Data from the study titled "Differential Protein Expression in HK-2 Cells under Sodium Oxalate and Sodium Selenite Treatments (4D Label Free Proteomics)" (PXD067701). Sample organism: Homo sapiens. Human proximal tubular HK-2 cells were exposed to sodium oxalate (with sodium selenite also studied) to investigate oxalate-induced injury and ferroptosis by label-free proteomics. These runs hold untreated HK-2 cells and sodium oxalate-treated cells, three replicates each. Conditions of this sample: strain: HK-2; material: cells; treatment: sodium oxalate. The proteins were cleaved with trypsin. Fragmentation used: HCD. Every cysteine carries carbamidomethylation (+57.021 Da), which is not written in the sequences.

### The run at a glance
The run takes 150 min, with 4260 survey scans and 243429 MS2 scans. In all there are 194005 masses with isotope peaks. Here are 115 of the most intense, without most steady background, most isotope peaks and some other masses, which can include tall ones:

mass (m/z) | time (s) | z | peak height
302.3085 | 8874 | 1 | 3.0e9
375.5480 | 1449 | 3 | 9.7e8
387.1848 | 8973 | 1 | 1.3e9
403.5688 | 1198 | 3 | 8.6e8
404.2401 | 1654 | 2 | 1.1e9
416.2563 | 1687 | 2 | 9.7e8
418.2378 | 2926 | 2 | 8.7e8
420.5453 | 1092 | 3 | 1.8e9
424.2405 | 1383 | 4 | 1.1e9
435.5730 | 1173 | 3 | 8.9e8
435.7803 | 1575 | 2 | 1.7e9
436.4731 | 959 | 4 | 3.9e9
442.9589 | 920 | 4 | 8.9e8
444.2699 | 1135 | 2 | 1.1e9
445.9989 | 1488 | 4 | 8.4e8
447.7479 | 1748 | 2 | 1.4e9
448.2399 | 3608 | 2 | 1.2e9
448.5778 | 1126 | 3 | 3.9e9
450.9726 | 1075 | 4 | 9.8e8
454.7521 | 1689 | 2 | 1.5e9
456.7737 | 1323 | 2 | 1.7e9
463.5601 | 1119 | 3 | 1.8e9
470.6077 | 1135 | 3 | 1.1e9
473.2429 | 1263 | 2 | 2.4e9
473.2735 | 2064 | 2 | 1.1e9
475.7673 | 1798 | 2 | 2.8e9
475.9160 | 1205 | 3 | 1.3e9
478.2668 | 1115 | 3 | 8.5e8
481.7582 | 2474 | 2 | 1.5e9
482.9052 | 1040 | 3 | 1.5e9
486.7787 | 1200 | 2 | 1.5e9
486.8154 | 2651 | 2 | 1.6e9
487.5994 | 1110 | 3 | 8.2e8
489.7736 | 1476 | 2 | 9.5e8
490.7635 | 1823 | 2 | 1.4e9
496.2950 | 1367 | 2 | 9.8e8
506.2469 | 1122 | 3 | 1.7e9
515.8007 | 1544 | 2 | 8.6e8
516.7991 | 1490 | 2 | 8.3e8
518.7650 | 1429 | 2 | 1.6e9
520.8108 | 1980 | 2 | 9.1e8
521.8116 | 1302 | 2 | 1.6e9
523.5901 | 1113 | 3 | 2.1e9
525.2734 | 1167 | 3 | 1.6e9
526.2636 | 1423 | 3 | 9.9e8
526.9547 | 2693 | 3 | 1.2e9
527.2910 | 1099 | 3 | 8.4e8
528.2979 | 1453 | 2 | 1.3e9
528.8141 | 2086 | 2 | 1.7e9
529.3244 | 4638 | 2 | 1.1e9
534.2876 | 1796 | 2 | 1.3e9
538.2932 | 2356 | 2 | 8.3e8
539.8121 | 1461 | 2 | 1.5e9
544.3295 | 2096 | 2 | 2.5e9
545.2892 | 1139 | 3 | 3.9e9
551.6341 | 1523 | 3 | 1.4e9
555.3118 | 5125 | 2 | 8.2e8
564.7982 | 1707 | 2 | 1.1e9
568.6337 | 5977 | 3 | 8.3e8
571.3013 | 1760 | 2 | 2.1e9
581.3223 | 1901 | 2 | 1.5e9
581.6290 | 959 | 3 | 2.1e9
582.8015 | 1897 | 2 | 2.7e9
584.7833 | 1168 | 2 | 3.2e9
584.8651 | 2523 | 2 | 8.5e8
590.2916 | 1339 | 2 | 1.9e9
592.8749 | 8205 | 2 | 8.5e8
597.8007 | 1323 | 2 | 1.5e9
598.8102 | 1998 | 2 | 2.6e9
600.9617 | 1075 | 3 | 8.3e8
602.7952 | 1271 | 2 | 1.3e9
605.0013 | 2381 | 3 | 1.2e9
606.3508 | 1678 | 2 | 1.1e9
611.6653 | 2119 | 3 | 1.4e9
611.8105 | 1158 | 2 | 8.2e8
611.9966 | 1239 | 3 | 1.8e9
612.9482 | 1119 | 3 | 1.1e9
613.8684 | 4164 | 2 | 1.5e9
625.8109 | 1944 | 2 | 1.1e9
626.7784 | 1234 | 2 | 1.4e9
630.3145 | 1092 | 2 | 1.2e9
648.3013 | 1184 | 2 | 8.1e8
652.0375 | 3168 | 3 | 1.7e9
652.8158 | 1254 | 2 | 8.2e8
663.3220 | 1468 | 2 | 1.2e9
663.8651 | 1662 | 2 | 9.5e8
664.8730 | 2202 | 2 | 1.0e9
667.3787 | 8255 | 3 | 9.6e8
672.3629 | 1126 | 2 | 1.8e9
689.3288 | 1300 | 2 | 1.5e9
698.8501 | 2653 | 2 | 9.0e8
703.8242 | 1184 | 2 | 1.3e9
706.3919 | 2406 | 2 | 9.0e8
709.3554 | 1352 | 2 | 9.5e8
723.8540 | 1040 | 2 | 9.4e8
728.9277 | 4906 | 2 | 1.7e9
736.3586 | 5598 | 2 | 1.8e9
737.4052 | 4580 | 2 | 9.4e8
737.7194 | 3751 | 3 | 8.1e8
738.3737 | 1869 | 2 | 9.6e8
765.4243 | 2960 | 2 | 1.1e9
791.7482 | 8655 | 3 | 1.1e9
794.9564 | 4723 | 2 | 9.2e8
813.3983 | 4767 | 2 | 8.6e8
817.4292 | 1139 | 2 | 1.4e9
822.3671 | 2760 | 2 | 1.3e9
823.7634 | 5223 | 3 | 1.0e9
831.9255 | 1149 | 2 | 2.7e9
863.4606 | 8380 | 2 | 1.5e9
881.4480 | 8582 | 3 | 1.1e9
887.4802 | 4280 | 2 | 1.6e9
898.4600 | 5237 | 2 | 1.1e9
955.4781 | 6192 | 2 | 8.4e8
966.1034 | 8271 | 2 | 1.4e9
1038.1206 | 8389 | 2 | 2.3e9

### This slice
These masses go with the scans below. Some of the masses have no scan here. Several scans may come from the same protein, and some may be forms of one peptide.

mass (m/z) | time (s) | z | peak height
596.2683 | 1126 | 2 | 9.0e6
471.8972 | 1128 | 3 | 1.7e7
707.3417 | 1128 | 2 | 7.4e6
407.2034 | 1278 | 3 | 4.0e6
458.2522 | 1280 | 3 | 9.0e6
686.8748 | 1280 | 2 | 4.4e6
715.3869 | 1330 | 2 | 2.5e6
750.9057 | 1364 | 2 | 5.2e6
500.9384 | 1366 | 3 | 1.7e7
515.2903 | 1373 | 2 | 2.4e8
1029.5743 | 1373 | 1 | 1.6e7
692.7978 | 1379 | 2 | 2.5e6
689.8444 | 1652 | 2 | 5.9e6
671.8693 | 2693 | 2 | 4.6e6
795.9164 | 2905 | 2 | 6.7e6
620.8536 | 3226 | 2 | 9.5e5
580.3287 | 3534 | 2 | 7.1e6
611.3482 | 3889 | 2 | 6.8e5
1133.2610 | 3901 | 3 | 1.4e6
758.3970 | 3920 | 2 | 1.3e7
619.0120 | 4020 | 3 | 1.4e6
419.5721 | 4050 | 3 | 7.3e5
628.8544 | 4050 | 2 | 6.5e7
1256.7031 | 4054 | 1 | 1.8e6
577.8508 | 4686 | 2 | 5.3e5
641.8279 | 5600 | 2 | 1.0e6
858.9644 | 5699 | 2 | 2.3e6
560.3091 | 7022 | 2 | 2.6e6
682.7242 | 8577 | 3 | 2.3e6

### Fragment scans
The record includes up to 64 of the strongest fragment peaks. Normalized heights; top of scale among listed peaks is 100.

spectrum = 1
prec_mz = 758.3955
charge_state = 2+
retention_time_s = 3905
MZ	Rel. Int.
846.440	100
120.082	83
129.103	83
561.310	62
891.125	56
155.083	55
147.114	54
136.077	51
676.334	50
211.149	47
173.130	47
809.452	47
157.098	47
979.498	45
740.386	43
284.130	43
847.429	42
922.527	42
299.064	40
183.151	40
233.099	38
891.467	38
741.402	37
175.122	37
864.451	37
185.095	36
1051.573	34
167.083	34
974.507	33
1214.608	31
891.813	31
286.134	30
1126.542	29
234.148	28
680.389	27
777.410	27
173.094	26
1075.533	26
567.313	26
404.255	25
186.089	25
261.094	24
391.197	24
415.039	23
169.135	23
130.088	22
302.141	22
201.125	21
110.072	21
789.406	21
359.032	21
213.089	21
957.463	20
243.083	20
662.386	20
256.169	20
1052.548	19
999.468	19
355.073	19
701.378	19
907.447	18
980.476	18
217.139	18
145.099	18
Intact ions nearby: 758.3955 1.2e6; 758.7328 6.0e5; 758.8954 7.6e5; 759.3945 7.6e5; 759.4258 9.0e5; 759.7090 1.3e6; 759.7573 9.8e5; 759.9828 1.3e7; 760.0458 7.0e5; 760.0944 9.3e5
Fragment annotation:
147.114 → y1 +K
234.148 → y2 +S
404.255 → y4 +GI
567.313 → y5 +Y
680.389 → y6 +L
809.452 → y7 +E
922.527 → y8 +I
1051.573 → y9 +E
1214.608 → y10 +Y
173.094 → b2 +AT
302.141 → b3 +E
129.103 → y1-18
130.088 → y1-17
662.386 → y6-18
155.083 → b2-18
284.130 → b3-18
145.099 → a2
136.077 → immonium Y
Plausible peptides:
- ATEYEIELYGISK - 0.99
Protein: Tenascin (TNC, P24821)

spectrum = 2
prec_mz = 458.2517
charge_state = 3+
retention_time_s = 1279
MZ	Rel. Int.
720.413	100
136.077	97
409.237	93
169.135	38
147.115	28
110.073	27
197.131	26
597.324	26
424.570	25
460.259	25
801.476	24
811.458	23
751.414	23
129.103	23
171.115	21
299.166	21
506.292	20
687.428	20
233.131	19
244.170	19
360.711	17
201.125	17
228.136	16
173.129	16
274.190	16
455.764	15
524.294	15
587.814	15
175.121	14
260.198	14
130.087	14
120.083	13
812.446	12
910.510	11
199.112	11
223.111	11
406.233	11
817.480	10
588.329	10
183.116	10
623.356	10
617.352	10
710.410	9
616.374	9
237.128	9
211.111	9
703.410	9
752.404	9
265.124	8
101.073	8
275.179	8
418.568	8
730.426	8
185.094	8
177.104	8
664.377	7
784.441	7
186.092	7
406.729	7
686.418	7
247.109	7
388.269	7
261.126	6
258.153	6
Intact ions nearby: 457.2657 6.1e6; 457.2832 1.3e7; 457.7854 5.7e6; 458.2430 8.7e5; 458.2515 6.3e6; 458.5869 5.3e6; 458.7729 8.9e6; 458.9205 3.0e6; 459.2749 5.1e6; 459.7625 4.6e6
Fragment annotation:
175.121 → y1 +R
274.190 → y2 +V
460.259 → y4 +GE
597.324 → y5 +H
299.166 → y5^2+
710.410 → y6 +L
811.458 → y7 +T
406.233 → y7^2+
910.510 → y8 +V
455.764 → y8^2+
506.292 → y9^2+ +T
587.814 → y10^2+ +Y
424.570 → y11^3+ +P
199.112 → b2 +TP
171.115 → a2
110.073 → immonium H
136.077 → immonium Y
Plausible peptides:
- TPYTVTLHGEVR - 0.99
Protein: Tenascin (TNC, P24821)

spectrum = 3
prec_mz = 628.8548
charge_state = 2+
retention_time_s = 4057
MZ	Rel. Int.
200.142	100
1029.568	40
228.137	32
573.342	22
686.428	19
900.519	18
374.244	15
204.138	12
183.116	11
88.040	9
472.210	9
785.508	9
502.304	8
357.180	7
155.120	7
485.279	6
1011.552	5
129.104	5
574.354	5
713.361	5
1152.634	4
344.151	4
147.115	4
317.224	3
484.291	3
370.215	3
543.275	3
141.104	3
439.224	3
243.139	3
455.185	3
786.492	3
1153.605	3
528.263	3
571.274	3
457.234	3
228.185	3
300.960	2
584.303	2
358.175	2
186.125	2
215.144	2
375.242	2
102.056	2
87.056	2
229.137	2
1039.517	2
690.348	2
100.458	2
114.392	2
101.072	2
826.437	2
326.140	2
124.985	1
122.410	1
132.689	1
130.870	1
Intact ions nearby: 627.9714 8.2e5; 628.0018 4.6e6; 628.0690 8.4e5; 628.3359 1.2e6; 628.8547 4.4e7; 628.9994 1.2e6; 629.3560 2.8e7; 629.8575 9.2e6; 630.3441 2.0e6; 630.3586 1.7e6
Fragment annotation:
147.115 → y1 +K
204.138 → y2 +G
317.224 → y3 +I
374.244 → y4 +G
502.304 → y5 +Q
573.342 → y6 +A
686.428 → y7 +I
900.519 → y9 +DV
1029.568 → y10 +E
228.137 → b2 +NI
357.180 → b3 +E
472.210 → b4 +D
571.274 → b5 +V
129.104 → y1-18
186.125 → y2-18
485.279 → y5-17
1011.552 → y10-18
455.185 → b4-17
87.056 → a1
200.142 → a2
326.140 → int. EDV-18
344.151 → int. EDV
370.215 → int. IAQG
457.234 → int. IEDV
88.040 → immonium D
101.072 → immonium Q
102.056 → immonium E
Plausible peptides:
- NIEDVIAQGIGK - 0.99
Protein: Large ribosomal subunit protein P2 (RPLP2, P05387)

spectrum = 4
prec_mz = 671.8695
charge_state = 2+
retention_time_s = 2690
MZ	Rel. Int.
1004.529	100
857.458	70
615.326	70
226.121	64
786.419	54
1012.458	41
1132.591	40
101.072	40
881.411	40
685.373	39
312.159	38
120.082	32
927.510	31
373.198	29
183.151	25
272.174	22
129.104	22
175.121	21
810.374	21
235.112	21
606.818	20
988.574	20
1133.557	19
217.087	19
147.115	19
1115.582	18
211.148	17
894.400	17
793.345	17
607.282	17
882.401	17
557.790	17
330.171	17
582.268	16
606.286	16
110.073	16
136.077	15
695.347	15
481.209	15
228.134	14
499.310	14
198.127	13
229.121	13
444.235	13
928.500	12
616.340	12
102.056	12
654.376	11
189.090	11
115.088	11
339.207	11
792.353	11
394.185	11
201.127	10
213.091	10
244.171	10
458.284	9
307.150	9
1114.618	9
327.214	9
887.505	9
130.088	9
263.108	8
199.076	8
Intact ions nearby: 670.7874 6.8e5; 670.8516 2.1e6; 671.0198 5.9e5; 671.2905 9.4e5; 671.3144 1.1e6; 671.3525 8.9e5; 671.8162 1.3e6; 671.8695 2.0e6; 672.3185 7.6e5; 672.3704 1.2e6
Fragment annotation:
175.121 → y1 +R
272.174 → y2 +P
499.310 → y4 +NL
685.373 → y6 +GE
786.419 → y7 +T
857.458 → y8 +A
1004.529 → y9 +F
1132.591 → y10 +Q
615.326 → y11^2+ +P
211.148 → b2 +LP
339.207 → b3 +Q
557.790 → y10-18^2+
606.818 → y11-17^2+
183.151 → a2
101.072 → immonium Q
102.056 → immonium E
120.082 → immonium F
Plausible peptides:
- LPQFATGENLPR - 0.99
Protein: Apoptosis inhibitor 5 (API5, Q9BZZ5)

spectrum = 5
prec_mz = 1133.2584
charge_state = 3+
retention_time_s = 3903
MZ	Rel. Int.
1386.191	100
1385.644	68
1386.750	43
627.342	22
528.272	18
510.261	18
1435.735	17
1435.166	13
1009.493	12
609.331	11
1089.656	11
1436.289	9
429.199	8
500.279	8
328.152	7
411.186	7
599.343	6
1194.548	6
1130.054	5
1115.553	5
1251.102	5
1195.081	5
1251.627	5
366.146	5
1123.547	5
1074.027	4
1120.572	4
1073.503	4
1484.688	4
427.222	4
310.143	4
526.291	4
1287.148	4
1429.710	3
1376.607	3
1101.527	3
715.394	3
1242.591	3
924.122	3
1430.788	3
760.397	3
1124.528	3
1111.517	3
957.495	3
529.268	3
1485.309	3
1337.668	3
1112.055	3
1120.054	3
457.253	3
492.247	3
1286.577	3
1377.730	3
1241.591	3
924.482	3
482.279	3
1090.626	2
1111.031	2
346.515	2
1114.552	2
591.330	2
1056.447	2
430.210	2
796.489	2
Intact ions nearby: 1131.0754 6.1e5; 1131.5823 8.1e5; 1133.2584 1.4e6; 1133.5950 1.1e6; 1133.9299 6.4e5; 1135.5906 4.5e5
Fragment annotation:
760.397 → y7
1009.493 → y19^2+
1074.027 → y20^2+ +Q[Deamidated]
1195.081 → y22^2+ +EL
1251.627 → y23^2+ +L
1287.148 → y24^2+ +A
1337.668 → y25^2+ +T
1386.191 → y26^2+ +P
1435.735 → y27^2+ +V
328.152 → b3 +TPE
429.199 → b4 +T
528.272 → b5 +V
627.342 → b6 +V
457.253 → y4-18
310.143 → b3-18
411.186 → b4-18
510.261 → b5-18
609.331 → b6-18
599.343 → a6
427.222 → int. PETV
526.291 → int. PETVV
Plausible peptides:
- TPETVVPTALELQ[Deamidated]PSTSTDRPVTSEPTSQATR - 0.85
Protein: Mediator of DNA damage checkpoint protein 1 (MDC1, Q14676)

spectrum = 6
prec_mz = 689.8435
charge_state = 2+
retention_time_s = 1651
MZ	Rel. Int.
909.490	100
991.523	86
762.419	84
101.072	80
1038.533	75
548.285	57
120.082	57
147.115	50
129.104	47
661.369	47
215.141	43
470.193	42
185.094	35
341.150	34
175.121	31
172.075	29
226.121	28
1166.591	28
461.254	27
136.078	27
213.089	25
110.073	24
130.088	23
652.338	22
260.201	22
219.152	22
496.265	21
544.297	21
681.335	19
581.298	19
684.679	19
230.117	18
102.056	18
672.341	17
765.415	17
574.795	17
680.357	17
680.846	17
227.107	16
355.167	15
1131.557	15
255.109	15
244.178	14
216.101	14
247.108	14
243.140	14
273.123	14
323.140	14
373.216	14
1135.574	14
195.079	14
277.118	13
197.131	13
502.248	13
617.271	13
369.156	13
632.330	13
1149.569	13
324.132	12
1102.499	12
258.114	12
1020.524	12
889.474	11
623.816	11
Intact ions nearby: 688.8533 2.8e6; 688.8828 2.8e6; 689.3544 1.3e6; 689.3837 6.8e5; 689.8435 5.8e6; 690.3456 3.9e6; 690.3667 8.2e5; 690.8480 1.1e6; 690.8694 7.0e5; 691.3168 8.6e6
Fragment annotation:
175.121 → y1 +R
461.254 → y4 +GTQ
548.285 → y5 +S
661.369 → y6 +L
762.419 → y7 +T
909.490 → y8 +F
1038.533 → y9 +E
1166.591 → y10 +Q
632.330 → y11^2+ +P
213.089 → b2 +DP
341.150 → b3 +Q
470.193 → b4 +E
1020.524 → y9-18
1149.569 → y10-17
574.795 → y10-18^2+
623.816 → y11-17^2+
195.079 → b2-18
323.140 → b3-18
185.094 → a2
681.335 → precursor-17^2+
197.131 → int. TL-18
215.141 → int. TL
226.121 → int. PQ
230.117 → int. TQ
258.114 → int. QE
355.167 → int. PQE
101.072 → immonium Q
102.056 → immonium E
120.082 → immonium F
Plausible peptides:
- DPQEFTLSGTQR - 0.99
Protein: Tenascin (TNC, P24821)

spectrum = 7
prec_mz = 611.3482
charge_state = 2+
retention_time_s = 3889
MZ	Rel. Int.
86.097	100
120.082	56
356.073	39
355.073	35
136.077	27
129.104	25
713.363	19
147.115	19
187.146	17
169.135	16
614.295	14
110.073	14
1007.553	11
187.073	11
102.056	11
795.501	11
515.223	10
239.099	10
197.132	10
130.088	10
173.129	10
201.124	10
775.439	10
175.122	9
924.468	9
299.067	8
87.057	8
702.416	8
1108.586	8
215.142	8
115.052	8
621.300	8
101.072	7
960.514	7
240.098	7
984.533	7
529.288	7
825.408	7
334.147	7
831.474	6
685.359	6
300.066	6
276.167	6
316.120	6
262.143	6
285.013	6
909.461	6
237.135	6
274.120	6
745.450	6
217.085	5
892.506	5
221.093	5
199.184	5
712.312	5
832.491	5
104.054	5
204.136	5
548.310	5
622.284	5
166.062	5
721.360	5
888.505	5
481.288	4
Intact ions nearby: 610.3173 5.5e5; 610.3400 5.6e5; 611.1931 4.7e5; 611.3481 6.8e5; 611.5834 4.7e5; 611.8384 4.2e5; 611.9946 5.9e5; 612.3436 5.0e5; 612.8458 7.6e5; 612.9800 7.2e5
Fragment annotation:
147.115 → y1 +K
745.450 → y7
892.506 → y8 +F
1007.553 → y9 +D
1108.586 → y10 +T
215.142 → b2 +IT
621.300 → b6
129.104 → y1-18
130.088 → y1-17
197.132 → b2-18
187.146 → a2
86.097 → immonium L/I
102.056 → immonium E
120.082 → immonium F
Plausible peptides:
- ITDFSGIVLEK - 0.85
Protein: General transcription factor 3C polypeptide 3 (GTF3C3, Q9Y5Q9)

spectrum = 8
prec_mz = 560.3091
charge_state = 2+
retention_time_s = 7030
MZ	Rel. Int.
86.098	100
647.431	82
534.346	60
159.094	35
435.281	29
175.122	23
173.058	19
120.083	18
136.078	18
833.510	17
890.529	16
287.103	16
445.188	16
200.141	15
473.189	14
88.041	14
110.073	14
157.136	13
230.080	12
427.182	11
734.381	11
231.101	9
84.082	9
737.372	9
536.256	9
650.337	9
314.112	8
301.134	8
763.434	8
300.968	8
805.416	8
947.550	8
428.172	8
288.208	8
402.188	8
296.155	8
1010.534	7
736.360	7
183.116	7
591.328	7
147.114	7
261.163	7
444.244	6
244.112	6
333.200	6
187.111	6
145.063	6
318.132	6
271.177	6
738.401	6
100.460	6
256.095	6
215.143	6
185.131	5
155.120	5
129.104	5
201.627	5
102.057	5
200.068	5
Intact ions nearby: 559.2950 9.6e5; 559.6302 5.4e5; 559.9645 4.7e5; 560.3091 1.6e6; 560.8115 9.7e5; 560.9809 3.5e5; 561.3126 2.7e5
Fragment annotation:
175.122 → y1 +R
288.208 → y2 +L
435.281 → y3 +F
534.346 → y4 +V
647.431 → y5 +I
833.510 → y6 +W
890.529 → y7 +G
947.550 → y8 +G
173.058 → b2 +DG
230.080 → b3 +G
287.103 → b4 +G
473.189 → b5 +W
271.177 → y2-17
88.041 → a1
145.063 → a2
445.188 → a5
244.112 → int. GW
261.163 → int. FL
301.134 → int. GGW
86.098 → immonium L/I
120.083 → immonium F
159.094 → immonium W
Plausible peptides:
- DGGGWIVFLR - 0.99
Protein: Tenascin (TNC, P24821)

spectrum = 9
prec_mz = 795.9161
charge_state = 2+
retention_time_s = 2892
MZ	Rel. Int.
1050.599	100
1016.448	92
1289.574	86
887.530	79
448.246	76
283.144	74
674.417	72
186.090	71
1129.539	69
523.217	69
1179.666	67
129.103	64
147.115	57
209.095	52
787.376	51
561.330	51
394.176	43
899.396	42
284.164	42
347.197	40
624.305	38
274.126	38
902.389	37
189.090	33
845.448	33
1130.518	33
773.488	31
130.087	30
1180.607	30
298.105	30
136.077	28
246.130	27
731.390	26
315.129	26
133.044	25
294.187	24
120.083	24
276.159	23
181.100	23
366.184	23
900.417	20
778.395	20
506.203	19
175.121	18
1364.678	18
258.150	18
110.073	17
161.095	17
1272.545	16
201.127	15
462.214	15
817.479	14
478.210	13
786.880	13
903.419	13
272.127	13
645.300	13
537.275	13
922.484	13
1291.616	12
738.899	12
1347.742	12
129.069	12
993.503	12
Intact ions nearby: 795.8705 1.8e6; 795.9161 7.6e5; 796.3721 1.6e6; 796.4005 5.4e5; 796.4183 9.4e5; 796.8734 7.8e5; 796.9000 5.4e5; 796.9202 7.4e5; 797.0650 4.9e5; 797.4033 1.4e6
Fragment annotation:
147.115 → y1 +K
276.159 → y2 +E
347.197 → y3 +A
448.246 → y4 +T
561.330 → y5 +L
674.417 → y6 +L
773.488 → y7 +V
887.530 → y8 +N
1050.599 → y9 +Y
731.390 → y13^2+
129.103 → y1-18
130.087 → y1-17
258.150 → y2-18
209.095 → b2-18
394.176 → b4-18
523.217 → b5-18
899.396 → b8-18
186.090 → int. GQ
283.144 → int. PGQ
136.077 → immonium Y
Plausible peptides:
- EPGQEYNVLLTAEK - 0.99
Protein: Tenascin (TNC, P24821)

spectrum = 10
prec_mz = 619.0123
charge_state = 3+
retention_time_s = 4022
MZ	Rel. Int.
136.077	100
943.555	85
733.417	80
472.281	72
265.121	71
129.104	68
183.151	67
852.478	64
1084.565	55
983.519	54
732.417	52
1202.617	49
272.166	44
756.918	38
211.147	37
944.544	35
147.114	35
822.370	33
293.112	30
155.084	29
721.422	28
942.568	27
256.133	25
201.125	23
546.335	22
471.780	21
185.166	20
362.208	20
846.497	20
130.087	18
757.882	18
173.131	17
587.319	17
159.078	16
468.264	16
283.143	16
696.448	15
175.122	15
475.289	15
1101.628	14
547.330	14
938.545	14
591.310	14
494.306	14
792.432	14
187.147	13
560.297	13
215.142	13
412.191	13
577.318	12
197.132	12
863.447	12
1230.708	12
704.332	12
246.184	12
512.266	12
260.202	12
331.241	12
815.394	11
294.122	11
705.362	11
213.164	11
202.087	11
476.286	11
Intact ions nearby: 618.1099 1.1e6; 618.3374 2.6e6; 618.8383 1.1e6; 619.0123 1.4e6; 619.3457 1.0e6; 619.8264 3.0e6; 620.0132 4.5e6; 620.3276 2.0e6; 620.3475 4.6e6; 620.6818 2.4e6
Fragment annotation:
147.114 → y1 +K
246.184 → y2 +V
696.448 → y6
756.918 → y13^2+
792.432 → y14^2+ +A
159.078 → b2 +TG
272.166 → b3 +L
129.104 → y1-18
130.087 → y1-17
136.077 → immonium Y
Plausible peptides:
- TGLAPGQEYEISLHIVK - 0.90
Protein: Tenascin (TNC, P24821)

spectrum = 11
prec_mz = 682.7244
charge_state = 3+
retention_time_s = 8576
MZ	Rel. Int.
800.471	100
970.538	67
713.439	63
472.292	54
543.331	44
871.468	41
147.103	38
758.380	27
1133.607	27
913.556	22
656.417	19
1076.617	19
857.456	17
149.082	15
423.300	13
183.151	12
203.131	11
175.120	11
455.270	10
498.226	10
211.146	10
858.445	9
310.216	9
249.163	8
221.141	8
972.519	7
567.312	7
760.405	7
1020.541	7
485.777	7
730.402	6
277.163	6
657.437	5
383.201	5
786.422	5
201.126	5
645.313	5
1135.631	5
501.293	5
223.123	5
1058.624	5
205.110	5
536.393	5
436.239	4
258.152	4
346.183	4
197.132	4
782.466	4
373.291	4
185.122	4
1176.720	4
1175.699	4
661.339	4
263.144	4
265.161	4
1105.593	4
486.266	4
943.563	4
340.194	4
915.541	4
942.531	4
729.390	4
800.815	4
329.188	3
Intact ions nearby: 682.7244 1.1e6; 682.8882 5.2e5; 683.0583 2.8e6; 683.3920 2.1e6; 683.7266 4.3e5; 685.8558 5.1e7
Fragment annotation:
175.120 → y1 +R
472.292 → y4 +PSI
543.331 → y5 +A
656.417 → y6 +L
713.439 → y7 +G
800.471 → y8 +S
913.556 → y9 +L
1076.617 → y10 +Y
1175.699 → y11 +V
211.146 → b2 +LP
758.380 → b7
871.468 → b8 +I
970.538 → b9 +V
1133.607 → b10 +Y
455.270 → y4-17
782.466 → y8-18
183.151 → a2
201.126 → int. LS
263.144 → int. VY
329.188 → int. SGLA
498.226 → int. PPSTD
Plausible peptides:
- LPPSTDFIVYLSGLAPSIR - 0.99
Protein: Tenascin (TNC, P24821)

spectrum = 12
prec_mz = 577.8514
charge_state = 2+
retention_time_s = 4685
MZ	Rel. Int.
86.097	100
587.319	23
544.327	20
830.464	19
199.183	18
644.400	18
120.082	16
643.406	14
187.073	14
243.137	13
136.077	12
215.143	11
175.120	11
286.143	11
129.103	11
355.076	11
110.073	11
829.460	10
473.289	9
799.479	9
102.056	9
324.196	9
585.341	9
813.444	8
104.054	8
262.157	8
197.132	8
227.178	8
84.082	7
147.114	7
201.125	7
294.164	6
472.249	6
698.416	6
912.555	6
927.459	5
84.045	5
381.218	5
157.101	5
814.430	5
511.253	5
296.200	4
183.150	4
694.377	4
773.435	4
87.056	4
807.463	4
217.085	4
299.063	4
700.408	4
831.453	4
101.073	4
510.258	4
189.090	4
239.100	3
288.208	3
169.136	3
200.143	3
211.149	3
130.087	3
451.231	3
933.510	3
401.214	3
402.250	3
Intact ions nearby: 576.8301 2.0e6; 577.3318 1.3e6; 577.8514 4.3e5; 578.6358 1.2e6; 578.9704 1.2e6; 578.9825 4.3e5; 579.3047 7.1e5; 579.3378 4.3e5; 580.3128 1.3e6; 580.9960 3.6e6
Fragment annotation:
175.120 → y1 +R
401.214 → y3 +PE
472.249 → y4 +A
585.341 → y5 +L
698.416 → y6 +L
799.479 → y7 +T
912.555 → y8 +I
243.137 → b2 +LE
215.143 → a2
84.045 → immonium E-18
86.097 → immonium L/I
102.056 → immonium E
Plausible peptides:
- LEITLLAPER - 0.95
Protein: Tenascin (TNC, P24821)

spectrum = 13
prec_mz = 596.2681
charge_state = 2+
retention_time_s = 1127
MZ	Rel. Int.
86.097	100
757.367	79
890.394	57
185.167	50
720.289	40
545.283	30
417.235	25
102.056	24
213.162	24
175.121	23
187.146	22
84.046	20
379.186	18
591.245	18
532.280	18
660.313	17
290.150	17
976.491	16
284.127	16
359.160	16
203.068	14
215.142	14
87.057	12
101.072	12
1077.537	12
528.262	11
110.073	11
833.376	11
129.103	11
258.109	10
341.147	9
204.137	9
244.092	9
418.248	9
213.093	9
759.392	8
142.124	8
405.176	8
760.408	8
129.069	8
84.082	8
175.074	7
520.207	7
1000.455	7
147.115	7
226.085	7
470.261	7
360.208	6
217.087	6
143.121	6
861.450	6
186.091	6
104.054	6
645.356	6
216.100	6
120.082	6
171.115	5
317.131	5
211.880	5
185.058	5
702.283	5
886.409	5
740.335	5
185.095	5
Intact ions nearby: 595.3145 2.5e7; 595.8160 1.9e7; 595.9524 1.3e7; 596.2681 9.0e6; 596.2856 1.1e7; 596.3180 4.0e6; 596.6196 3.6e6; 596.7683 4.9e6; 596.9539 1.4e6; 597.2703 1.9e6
Fragment annotation:
175.121 → y1 +R
290.150 → y2 +D
405.176 → y3 +D
520.207 → y4 +D
591.245 → y5 +A
720.289 → y6 +E
833.376 → y7 +I
890.394 → y8 +G
203.068 → b2 +DS
359.160 → b4 +VG
702.283 → y6-18
185.058 → b2-18
284.127 → b3-18
341.147 → b4-18
175.074 → a2
84.046 → immonium E-18
86.097 → immonium L/I
102.056 → immonium E
Plausible peptides:
- DSVGIEADDDR - 0.99
Protein: Large ribosomal subunit protein P2 (RPLP2, P05387)

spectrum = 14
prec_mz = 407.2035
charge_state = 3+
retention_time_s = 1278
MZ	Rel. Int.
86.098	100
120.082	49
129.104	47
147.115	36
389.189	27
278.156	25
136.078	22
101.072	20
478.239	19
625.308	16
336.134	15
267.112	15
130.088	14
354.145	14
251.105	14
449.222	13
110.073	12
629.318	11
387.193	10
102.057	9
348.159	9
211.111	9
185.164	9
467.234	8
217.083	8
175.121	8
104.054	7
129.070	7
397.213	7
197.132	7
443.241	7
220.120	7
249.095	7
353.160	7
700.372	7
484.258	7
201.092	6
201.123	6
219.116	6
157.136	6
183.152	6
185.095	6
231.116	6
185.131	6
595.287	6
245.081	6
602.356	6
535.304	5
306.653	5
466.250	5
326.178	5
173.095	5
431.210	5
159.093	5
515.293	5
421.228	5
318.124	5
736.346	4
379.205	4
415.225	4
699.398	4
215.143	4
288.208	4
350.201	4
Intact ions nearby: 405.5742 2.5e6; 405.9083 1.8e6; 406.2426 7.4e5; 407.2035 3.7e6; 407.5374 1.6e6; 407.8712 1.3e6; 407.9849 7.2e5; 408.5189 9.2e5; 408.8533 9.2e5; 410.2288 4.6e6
Fragment annotation:
147.115 → y1 +K
278.156 → y2 +M
478.239 → y4 +AE
625.308 → y5 +F
267.112 → b2 +EH
354.145 → b3 +S
467.234 → b4 +I
595.287 → b5 +Q
129.104 → y1-18
130.088 → y1-17
389.189 → y3-18
736.346 → y6-17
336.134 → b3-18
449.222 → b4-18
102.057 → a1
219.116 → int. FA
348.159 → int. FAE
466.250 → int. HSIQ
86.098 → immonium L/I
101.072 → immonium Q
104.054 → immonium M
110.073 → immonium H
120.082 → immonium F
Plausible peptides:
- EHSIQFAEMK - 0.99
Protein: Tenascin (TNC, P24821)

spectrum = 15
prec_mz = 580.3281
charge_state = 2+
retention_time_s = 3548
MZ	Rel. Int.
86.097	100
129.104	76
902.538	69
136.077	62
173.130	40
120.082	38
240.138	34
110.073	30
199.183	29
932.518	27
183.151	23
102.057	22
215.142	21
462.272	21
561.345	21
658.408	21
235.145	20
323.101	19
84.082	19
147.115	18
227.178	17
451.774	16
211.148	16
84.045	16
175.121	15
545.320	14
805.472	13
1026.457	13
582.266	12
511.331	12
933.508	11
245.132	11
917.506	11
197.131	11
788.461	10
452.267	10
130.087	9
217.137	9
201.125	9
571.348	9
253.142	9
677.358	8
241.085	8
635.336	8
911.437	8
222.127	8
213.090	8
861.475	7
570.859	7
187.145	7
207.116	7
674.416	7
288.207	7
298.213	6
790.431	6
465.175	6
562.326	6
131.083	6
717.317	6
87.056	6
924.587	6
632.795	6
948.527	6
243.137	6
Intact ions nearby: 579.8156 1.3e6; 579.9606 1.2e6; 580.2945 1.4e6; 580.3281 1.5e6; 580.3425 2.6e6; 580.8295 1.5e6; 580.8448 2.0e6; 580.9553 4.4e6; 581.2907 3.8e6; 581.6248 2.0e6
Fragment annotation:
175.121 → y1 +R
288.207 → y2 +L
462.272 → y4 +SS
561.345 → y5 +V
674.416 → y6 +L
788.461 → y7 +N
917.506 → y8 +E
243.137 → b2 +EL
102.057 → a1
215.142 → a2
84.045 → immonium E-18
86.097 → immonium L/I
87.056 → immonium N
Plausible peptides:
- ELENLVSSLR - 0.90
Protein: Tenascin (TNC, P24821)

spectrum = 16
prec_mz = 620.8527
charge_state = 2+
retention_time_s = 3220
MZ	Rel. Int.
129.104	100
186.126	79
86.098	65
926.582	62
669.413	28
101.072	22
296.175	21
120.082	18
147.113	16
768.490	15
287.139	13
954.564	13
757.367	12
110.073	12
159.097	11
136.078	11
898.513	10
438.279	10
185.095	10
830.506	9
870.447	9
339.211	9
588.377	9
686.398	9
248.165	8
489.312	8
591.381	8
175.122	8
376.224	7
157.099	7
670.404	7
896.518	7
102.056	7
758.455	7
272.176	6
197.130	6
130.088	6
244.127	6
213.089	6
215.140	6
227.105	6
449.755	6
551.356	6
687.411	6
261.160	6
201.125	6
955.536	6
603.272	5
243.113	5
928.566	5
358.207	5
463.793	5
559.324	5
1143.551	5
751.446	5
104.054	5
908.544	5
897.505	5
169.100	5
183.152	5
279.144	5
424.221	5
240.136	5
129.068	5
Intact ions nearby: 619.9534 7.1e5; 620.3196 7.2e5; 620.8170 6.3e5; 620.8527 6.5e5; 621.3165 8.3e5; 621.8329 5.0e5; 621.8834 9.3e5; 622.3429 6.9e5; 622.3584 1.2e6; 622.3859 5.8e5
Fragment annotation:
175.122 → y1 +R
272.176 → y2 +P
669.413 → y6
768.490 → y7 +V
954.564 → y8 +W
287.139 → b3 +TGQ
86.098 → immonium L/I
101.072 → immonium Q
Plausible peptides:
- TGQWVGVQLPR - 0.75
Protein: Tenascin (TNC, P24821), if the peptide is right

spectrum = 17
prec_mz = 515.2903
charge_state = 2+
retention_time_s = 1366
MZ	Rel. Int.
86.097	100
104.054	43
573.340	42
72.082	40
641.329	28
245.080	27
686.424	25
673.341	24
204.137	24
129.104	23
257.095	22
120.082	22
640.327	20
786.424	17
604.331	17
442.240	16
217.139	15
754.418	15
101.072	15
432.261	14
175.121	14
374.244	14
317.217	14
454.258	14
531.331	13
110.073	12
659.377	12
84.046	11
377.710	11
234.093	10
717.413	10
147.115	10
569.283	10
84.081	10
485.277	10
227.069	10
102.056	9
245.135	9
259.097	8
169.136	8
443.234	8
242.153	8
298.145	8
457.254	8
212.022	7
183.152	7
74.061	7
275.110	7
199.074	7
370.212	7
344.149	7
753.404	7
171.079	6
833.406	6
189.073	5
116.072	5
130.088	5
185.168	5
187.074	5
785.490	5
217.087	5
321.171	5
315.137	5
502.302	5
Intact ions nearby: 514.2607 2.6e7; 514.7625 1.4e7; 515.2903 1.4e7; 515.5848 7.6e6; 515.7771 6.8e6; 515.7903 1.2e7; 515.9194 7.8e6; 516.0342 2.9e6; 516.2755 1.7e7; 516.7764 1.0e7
Against scan 3, this peptide measures about 227.13 Da lighter. Shared peaks include scan 3's y1, y2, y3, y4, y5, y6 and y7. Shifted by that mass: scan 3's b4 to 245.080 (b2 here), b5 to 344.149 (b3 here).
Fragment annotation:
147.115 → y1 +K
204.137 → y2 +G
317.217 → y3 +I
374.244 → y4 +G
502.302 → y5 +Q
573.340 → y6 +A
686.424 → y7 +I
785.490 → y8 +V
245.080 → b2 +ED
344.149 → b3 +V
129.104 → y1-18
130.088 → y1-17
485.277 → y5-17
227.069 → b2-18
102.056 → a1
217.087 → a2
370.212 → int. IAQG
72.082 → immonium V
84.046 → immonium E-18
84.081 → immonium K-17
86.097 → immonium L/I
101.072 → immonium Q
Plausible peptides:
- EDVIAQGIGK - 0.99
Protein: Large ribosomal subunit protein P2 (RPLP2, P05387)

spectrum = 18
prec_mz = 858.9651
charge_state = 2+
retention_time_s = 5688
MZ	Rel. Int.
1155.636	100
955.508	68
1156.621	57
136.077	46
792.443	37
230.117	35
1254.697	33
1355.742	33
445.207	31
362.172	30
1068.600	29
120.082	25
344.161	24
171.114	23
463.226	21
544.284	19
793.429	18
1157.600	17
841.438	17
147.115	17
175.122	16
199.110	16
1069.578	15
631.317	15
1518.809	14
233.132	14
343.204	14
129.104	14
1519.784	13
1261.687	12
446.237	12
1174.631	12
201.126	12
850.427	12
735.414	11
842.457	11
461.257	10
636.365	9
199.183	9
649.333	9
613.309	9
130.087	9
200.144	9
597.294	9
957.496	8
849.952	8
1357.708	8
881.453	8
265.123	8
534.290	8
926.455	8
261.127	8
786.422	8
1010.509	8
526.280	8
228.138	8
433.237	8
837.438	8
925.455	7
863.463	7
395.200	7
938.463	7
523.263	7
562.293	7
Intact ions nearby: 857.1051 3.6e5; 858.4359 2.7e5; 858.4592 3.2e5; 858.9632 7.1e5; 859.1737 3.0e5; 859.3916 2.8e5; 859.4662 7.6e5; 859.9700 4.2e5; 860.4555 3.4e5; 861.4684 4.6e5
Fragment annotation:
175.122 → y1 +R
395.200 → y3 +GY
523.263 → y4 +Q
735.414 → y6 +VI
792.443 → y7 +G
955.508 → y8 +Y
1068.600 → y9 +I
1155.636 → y10 +S
1254.697 → y11 +V
1355.742 → y12 +T
1518.809 → y13 +Y
199.110 → b2 +TP
362.172 → b3 +Y
463.226 → b4 +T
562.293 → b5 +V
649.333 → b6 +S
925.455 → b8 +IY
938.463 → y8-17
526.280 → y9-17^2+
344.161 → b3-18
445.207 → b4-18
544.284 → b5-18
631.317 → b6-18
171.114 → a2
849.952 → precursor-18^2+
850.427 → precursor-17^2+
201.126 → int. TV
233.132 → int. PY-28
261.127 → int. PY
265.123 → int. YT
136.077 → immonium Y
926.455 → b8 13C
Plausible peptides:
- TPYTVSIYGVIQGYR - 0.99
Protein: Tenascin (TNC, P24821)

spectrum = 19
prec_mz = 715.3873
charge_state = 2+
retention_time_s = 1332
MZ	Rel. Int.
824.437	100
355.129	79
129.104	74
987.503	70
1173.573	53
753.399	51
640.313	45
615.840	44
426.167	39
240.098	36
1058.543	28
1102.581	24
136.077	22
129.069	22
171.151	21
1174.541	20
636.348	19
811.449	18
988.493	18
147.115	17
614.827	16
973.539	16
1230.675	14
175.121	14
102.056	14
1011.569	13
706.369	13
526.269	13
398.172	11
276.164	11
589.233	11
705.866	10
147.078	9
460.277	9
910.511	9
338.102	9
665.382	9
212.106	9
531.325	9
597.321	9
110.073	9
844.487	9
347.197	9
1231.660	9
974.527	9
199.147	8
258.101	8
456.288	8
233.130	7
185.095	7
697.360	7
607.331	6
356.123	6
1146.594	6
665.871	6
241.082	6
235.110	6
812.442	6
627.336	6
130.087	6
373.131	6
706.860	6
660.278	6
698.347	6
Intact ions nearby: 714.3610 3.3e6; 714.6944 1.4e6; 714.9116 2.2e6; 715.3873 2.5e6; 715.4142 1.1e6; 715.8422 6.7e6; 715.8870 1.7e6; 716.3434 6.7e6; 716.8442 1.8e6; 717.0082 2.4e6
Against scan 2, the neutral mass is about 57.03 Da heavier. The peaks in common include scan 2's y1, y5, y7 and y8.
Fragment annotation:
175.121 → y1 +R
597.321 → y5
811.449 → y7 +TL
910.511 → y8 +V
1011.569 → y9 +T
636.348 → y11^2+ +PY
347.197 → y6-17^2+
627.336 → y11-18^2+
706.369 → precursor-18^2+
706.860 → precursor-17^2+
102.056 → immonium E
110.073 → immonium H
136.077 → immonium Y
Plausible peptides:
- GTPYTVTLHGEVR - 0.75
Protein: Tenascin (TNC, P24821), if the peptide is right

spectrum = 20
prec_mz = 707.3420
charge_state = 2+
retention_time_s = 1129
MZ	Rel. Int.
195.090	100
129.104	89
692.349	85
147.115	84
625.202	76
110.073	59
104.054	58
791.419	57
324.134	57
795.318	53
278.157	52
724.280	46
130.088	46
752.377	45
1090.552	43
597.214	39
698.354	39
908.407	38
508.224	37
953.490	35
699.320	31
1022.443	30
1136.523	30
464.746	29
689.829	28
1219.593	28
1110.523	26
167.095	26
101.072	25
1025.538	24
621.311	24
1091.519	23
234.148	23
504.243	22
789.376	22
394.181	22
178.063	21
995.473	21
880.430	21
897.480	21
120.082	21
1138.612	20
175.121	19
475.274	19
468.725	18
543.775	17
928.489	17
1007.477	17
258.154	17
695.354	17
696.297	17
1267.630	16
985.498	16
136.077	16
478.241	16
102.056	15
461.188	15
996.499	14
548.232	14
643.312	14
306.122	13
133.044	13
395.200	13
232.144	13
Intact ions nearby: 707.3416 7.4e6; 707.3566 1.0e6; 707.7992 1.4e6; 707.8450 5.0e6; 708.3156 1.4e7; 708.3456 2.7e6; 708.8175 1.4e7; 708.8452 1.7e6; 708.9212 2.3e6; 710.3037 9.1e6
Compared with scan 14, this peptide measures about 194.08 Da heavier. Recurring here: that scan's y1, y2 and y4. Shifted by that mass: scan 14's b2 to 461.188 (b4 here), b3 to 548.232 (b5 here), b5 to 789.376 (b7 here).
Fragment annotation:
147.115 → y1 +K
278.157 → y2 +M
478.241 → y4 +AE
953.490 → y8
1090.552 → y9 +H
1219.593 → y10 +E
195.090 → b2 +GH
324.134 → b3 +E
461.188 → b4 +H
548.232 → b5 +S
789.376 → b7 +IQ
468.725 → b8^2+ +F
1007.477 → b9 +A
504.243 → b9^2+
1136.523 → b10 +E
129.104 → y1-18
130.088 → y1-17
306.122 → b3-18
643.312 → b6-18
167.095 → a2
101.072 → immonium Q
102.056 → immonium E
104.054 → immonium M
110.073 → immonium H
120.082 → immonium F
Plausible peptides:
- GHEHSIQFAEMK - 0.99
Protein: Tenascin (TNC, P24821)

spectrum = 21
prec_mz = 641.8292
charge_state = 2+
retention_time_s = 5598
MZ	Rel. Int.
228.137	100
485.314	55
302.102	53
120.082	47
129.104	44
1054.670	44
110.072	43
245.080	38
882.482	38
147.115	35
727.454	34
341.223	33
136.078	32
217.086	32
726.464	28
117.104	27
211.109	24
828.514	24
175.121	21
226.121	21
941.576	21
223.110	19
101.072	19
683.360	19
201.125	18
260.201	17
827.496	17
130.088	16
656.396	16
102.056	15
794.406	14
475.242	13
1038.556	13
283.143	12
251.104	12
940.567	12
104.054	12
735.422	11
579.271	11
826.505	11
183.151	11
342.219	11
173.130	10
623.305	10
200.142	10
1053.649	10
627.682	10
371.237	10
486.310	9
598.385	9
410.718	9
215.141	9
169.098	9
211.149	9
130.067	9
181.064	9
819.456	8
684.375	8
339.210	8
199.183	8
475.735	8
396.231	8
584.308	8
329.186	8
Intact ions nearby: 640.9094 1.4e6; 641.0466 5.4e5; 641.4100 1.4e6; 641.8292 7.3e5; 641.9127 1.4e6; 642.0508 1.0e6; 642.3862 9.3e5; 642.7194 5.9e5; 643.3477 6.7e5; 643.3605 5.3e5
Fragment annotation:
147.115 → y1 +K
260.201 → y2 +L
735.422 → y6
882.482 → y7 +F
1038.556 → y9 +GV
584.308 → y10^2+ +E
245.080 → b2 +DE
302.102 → b3 +G
129.104 → y1-18
130.088 → y1-17
217.086 → a2
102.056 → immonium E
120.082 → immonium F
Plausible peptides:
- DEGVFDNFVLK - 0.99
Protein: Tenascin (TNC, P24821)

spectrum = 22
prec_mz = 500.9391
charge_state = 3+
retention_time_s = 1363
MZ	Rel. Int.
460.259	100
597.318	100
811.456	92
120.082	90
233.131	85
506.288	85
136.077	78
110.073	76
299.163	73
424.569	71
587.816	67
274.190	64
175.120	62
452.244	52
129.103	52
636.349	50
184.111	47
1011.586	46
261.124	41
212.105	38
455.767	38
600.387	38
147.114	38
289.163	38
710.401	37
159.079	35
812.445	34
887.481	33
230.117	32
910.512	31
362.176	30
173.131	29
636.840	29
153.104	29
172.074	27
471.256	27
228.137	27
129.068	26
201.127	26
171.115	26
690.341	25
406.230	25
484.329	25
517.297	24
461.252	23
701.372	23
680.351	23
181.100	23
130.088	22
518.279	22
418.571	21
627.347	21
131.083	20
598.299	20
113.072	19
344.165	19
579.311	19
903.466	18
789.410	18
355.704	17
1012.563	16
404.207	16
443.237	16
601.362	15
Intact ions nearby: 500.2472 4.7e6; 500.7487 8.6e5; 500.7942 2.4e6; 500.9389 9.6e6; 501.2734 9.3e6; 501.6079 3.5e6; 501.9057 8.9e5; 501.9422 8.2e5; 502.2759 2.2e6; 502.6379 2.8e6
Compared with scan 2, the neutral mass is about 128.06 Da heavier. Recurring here: that scan's y6, y7, y7^2+, y8, y8^2+, y9^2+, y10^2+ and y11^3+.
Fragment annotation:
175.120 → y1 +R
274.190 → y2 +V
460.259 → y4 +GE
597.318 → y5 +H
299.163 → y5^2+
710.401 → y6 +L
355.704 → y6^2+
811.456 → y7 +T
406.230 → y7^2+
910.512 → y8 +V
455.767 → y8^2+
1011.586 → y9 +T
506.288 → y9^2+
587.816 → y10^2+ +Y
636.349 → y11^2+ +P
424.569 → y11^3+
129.068 → b2 +AG
230.117 → b3 +T
690.341 → b7
443.237 → y4-17
579.311 → y5-18
627.347 → y11-18^2+
212.105 → b3-18
131.083 → int. GT-28
159.079 → int. GT
173.131 → int. TV-28
201.127 → int. TV
344.165 → int. TPY-18
362.176 → int. TPY
110.073 → immonium H
136.077 → immonium Y
Plausible peptides:
- AGTPYTVTLHGEVR - 0.99
Protein: Tenascin (TNC, P24821)

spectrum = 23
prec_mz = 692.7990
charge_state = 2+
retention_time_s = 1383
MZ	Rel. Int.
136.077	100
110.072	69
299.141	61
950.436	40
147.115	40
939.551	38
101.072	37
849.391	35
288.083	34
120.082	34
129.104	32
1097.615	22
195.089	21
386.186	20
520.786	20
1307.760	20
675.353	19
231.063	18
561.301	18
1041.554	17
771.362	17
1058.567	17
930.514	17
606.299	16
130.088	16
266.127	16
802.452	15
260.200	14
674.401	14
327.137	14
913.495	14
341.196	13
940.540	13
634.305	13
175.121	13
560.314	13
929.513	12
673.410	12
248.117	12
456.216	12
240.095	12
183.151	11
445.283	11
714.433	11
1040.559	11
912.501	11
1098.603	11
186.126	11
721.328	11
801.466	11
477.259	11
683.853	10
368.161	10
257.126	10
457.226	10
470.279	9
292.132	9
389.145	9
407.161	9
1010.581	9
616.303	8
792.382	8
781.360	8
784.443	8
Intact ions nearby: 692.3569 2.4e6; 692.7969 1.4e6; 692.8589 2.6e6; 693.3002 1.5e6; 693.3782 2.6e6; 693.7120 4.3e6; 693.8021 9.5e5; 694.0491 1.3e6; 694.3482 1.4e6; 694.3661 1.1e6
Fragment annotation:
147.115 → y1 +K
260.200 → y2 +L
606.299 → y5 +CGE
721.328 → y6 +D
849.391 → y8 +GA
950.436 → y9 +T
231.063 → b2 +DD
288.083 → b3 +G
129.104 → y1-18
130.088 → y1-17
120.082 → immonium F
Plausible peptides:
- DDGFTGADCGELK - 0.99
Protein: Tenascin (TNC, P24821)

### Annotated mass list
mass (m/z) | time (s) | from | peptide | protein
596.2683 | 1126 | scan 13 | DSVGIEADDDR | RPLP2
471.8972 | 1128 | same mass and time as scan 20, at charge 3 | GHEHSIQFAEMK | TNC
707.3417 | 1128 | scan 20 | GHEHSIQFAEMK | TNC
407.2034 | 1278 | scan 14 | EHSIQFAEMK | TNC
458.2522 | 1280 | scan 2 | TPYTVTLHGEVR | TNC
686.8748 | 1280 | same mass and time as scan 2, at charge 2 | TPYTVTLHGEVR | TNC
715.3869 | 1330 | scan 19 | GTPYTVTLHGEVR (uncertain) | TNC, if the peptide is right
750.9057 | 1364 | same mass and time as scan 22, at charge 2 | AGTPYTVTLHGEVR | TNC
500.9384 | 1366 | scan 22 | AGTPYTVTLHGEVR | TNC
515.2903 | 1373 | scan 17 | EDVIAQGIGK | RPLP2
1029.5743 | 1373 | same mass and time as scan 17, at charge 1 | EDVIAQGIGK | RPLP2
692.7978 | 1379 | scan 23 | DDGFTGADCGELK | TNC
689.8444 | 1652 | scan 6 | DPQEFTLSGTQR | TNC
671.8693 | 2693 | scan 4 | LPQFATGENLPR | API5
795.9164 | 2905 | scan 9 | EPGQEYNVLLTAEK | TNC
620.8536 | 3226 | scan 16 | TGQWVGVQLPR (uncertain) | TNC, if the peptide is right
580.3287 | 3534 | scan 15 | ELENLVSSLR | TNC
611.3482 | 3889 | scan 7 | ITDFSGIVLEK | GTF3C3
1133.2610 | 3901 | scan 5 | TPETVVPTALELQ[Deamidated]PSTSTDRPVTSEPTSQATR | MDC1
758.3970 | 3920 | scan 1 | ATEYEIELYGISK | TNC
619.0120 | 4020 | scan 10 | TGLAPGQEYEISLHIVK | TNC
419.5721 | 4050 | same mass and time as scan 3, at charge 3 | NIEDVIAQGIGK | RPLP2
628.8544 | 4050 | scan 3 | NIEDVIAQGIGK | RPLP2
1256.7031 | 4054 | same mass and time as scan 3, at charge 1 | NIEDVIAQGIGK | RPLP2
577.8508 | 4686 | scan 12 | LEITLLAPER | TNC
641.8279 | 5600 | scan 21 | DEGVFDNFVLK | TNC
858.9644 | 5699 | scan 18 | TPYTVSIYGVIQGYR | TNC
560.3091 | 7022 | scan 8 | DGGGWIVFLR | TNC
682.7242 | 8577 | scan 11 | LPPSTDFIVYLSGLAPSIR | TNC

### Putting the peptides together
- Scans 1, 2, 6, 8, 9, 10, 11, 12, 14, 15, 18, 20, 21, 22 and 23: 15 peptides of Tenascin (TNC, P24821). These scans cover residues 128-137, 395-407, 771-787, 1044-1057, 1138-1152, 1318-1331, 1498-1516, 1571-1582, 1643-1653, 1664-1673, 1683-1695, 2019-2028 and 2174-2185 of its 2201 residues. Scans 16 and 19 may belong here too.
- Scans 3, 13 and 17: 3 peptides of Large ribosomal subunit protein P2 (RPLP2, P05387). These scans cover residues 28-38 and 50-61 of its 115 residues.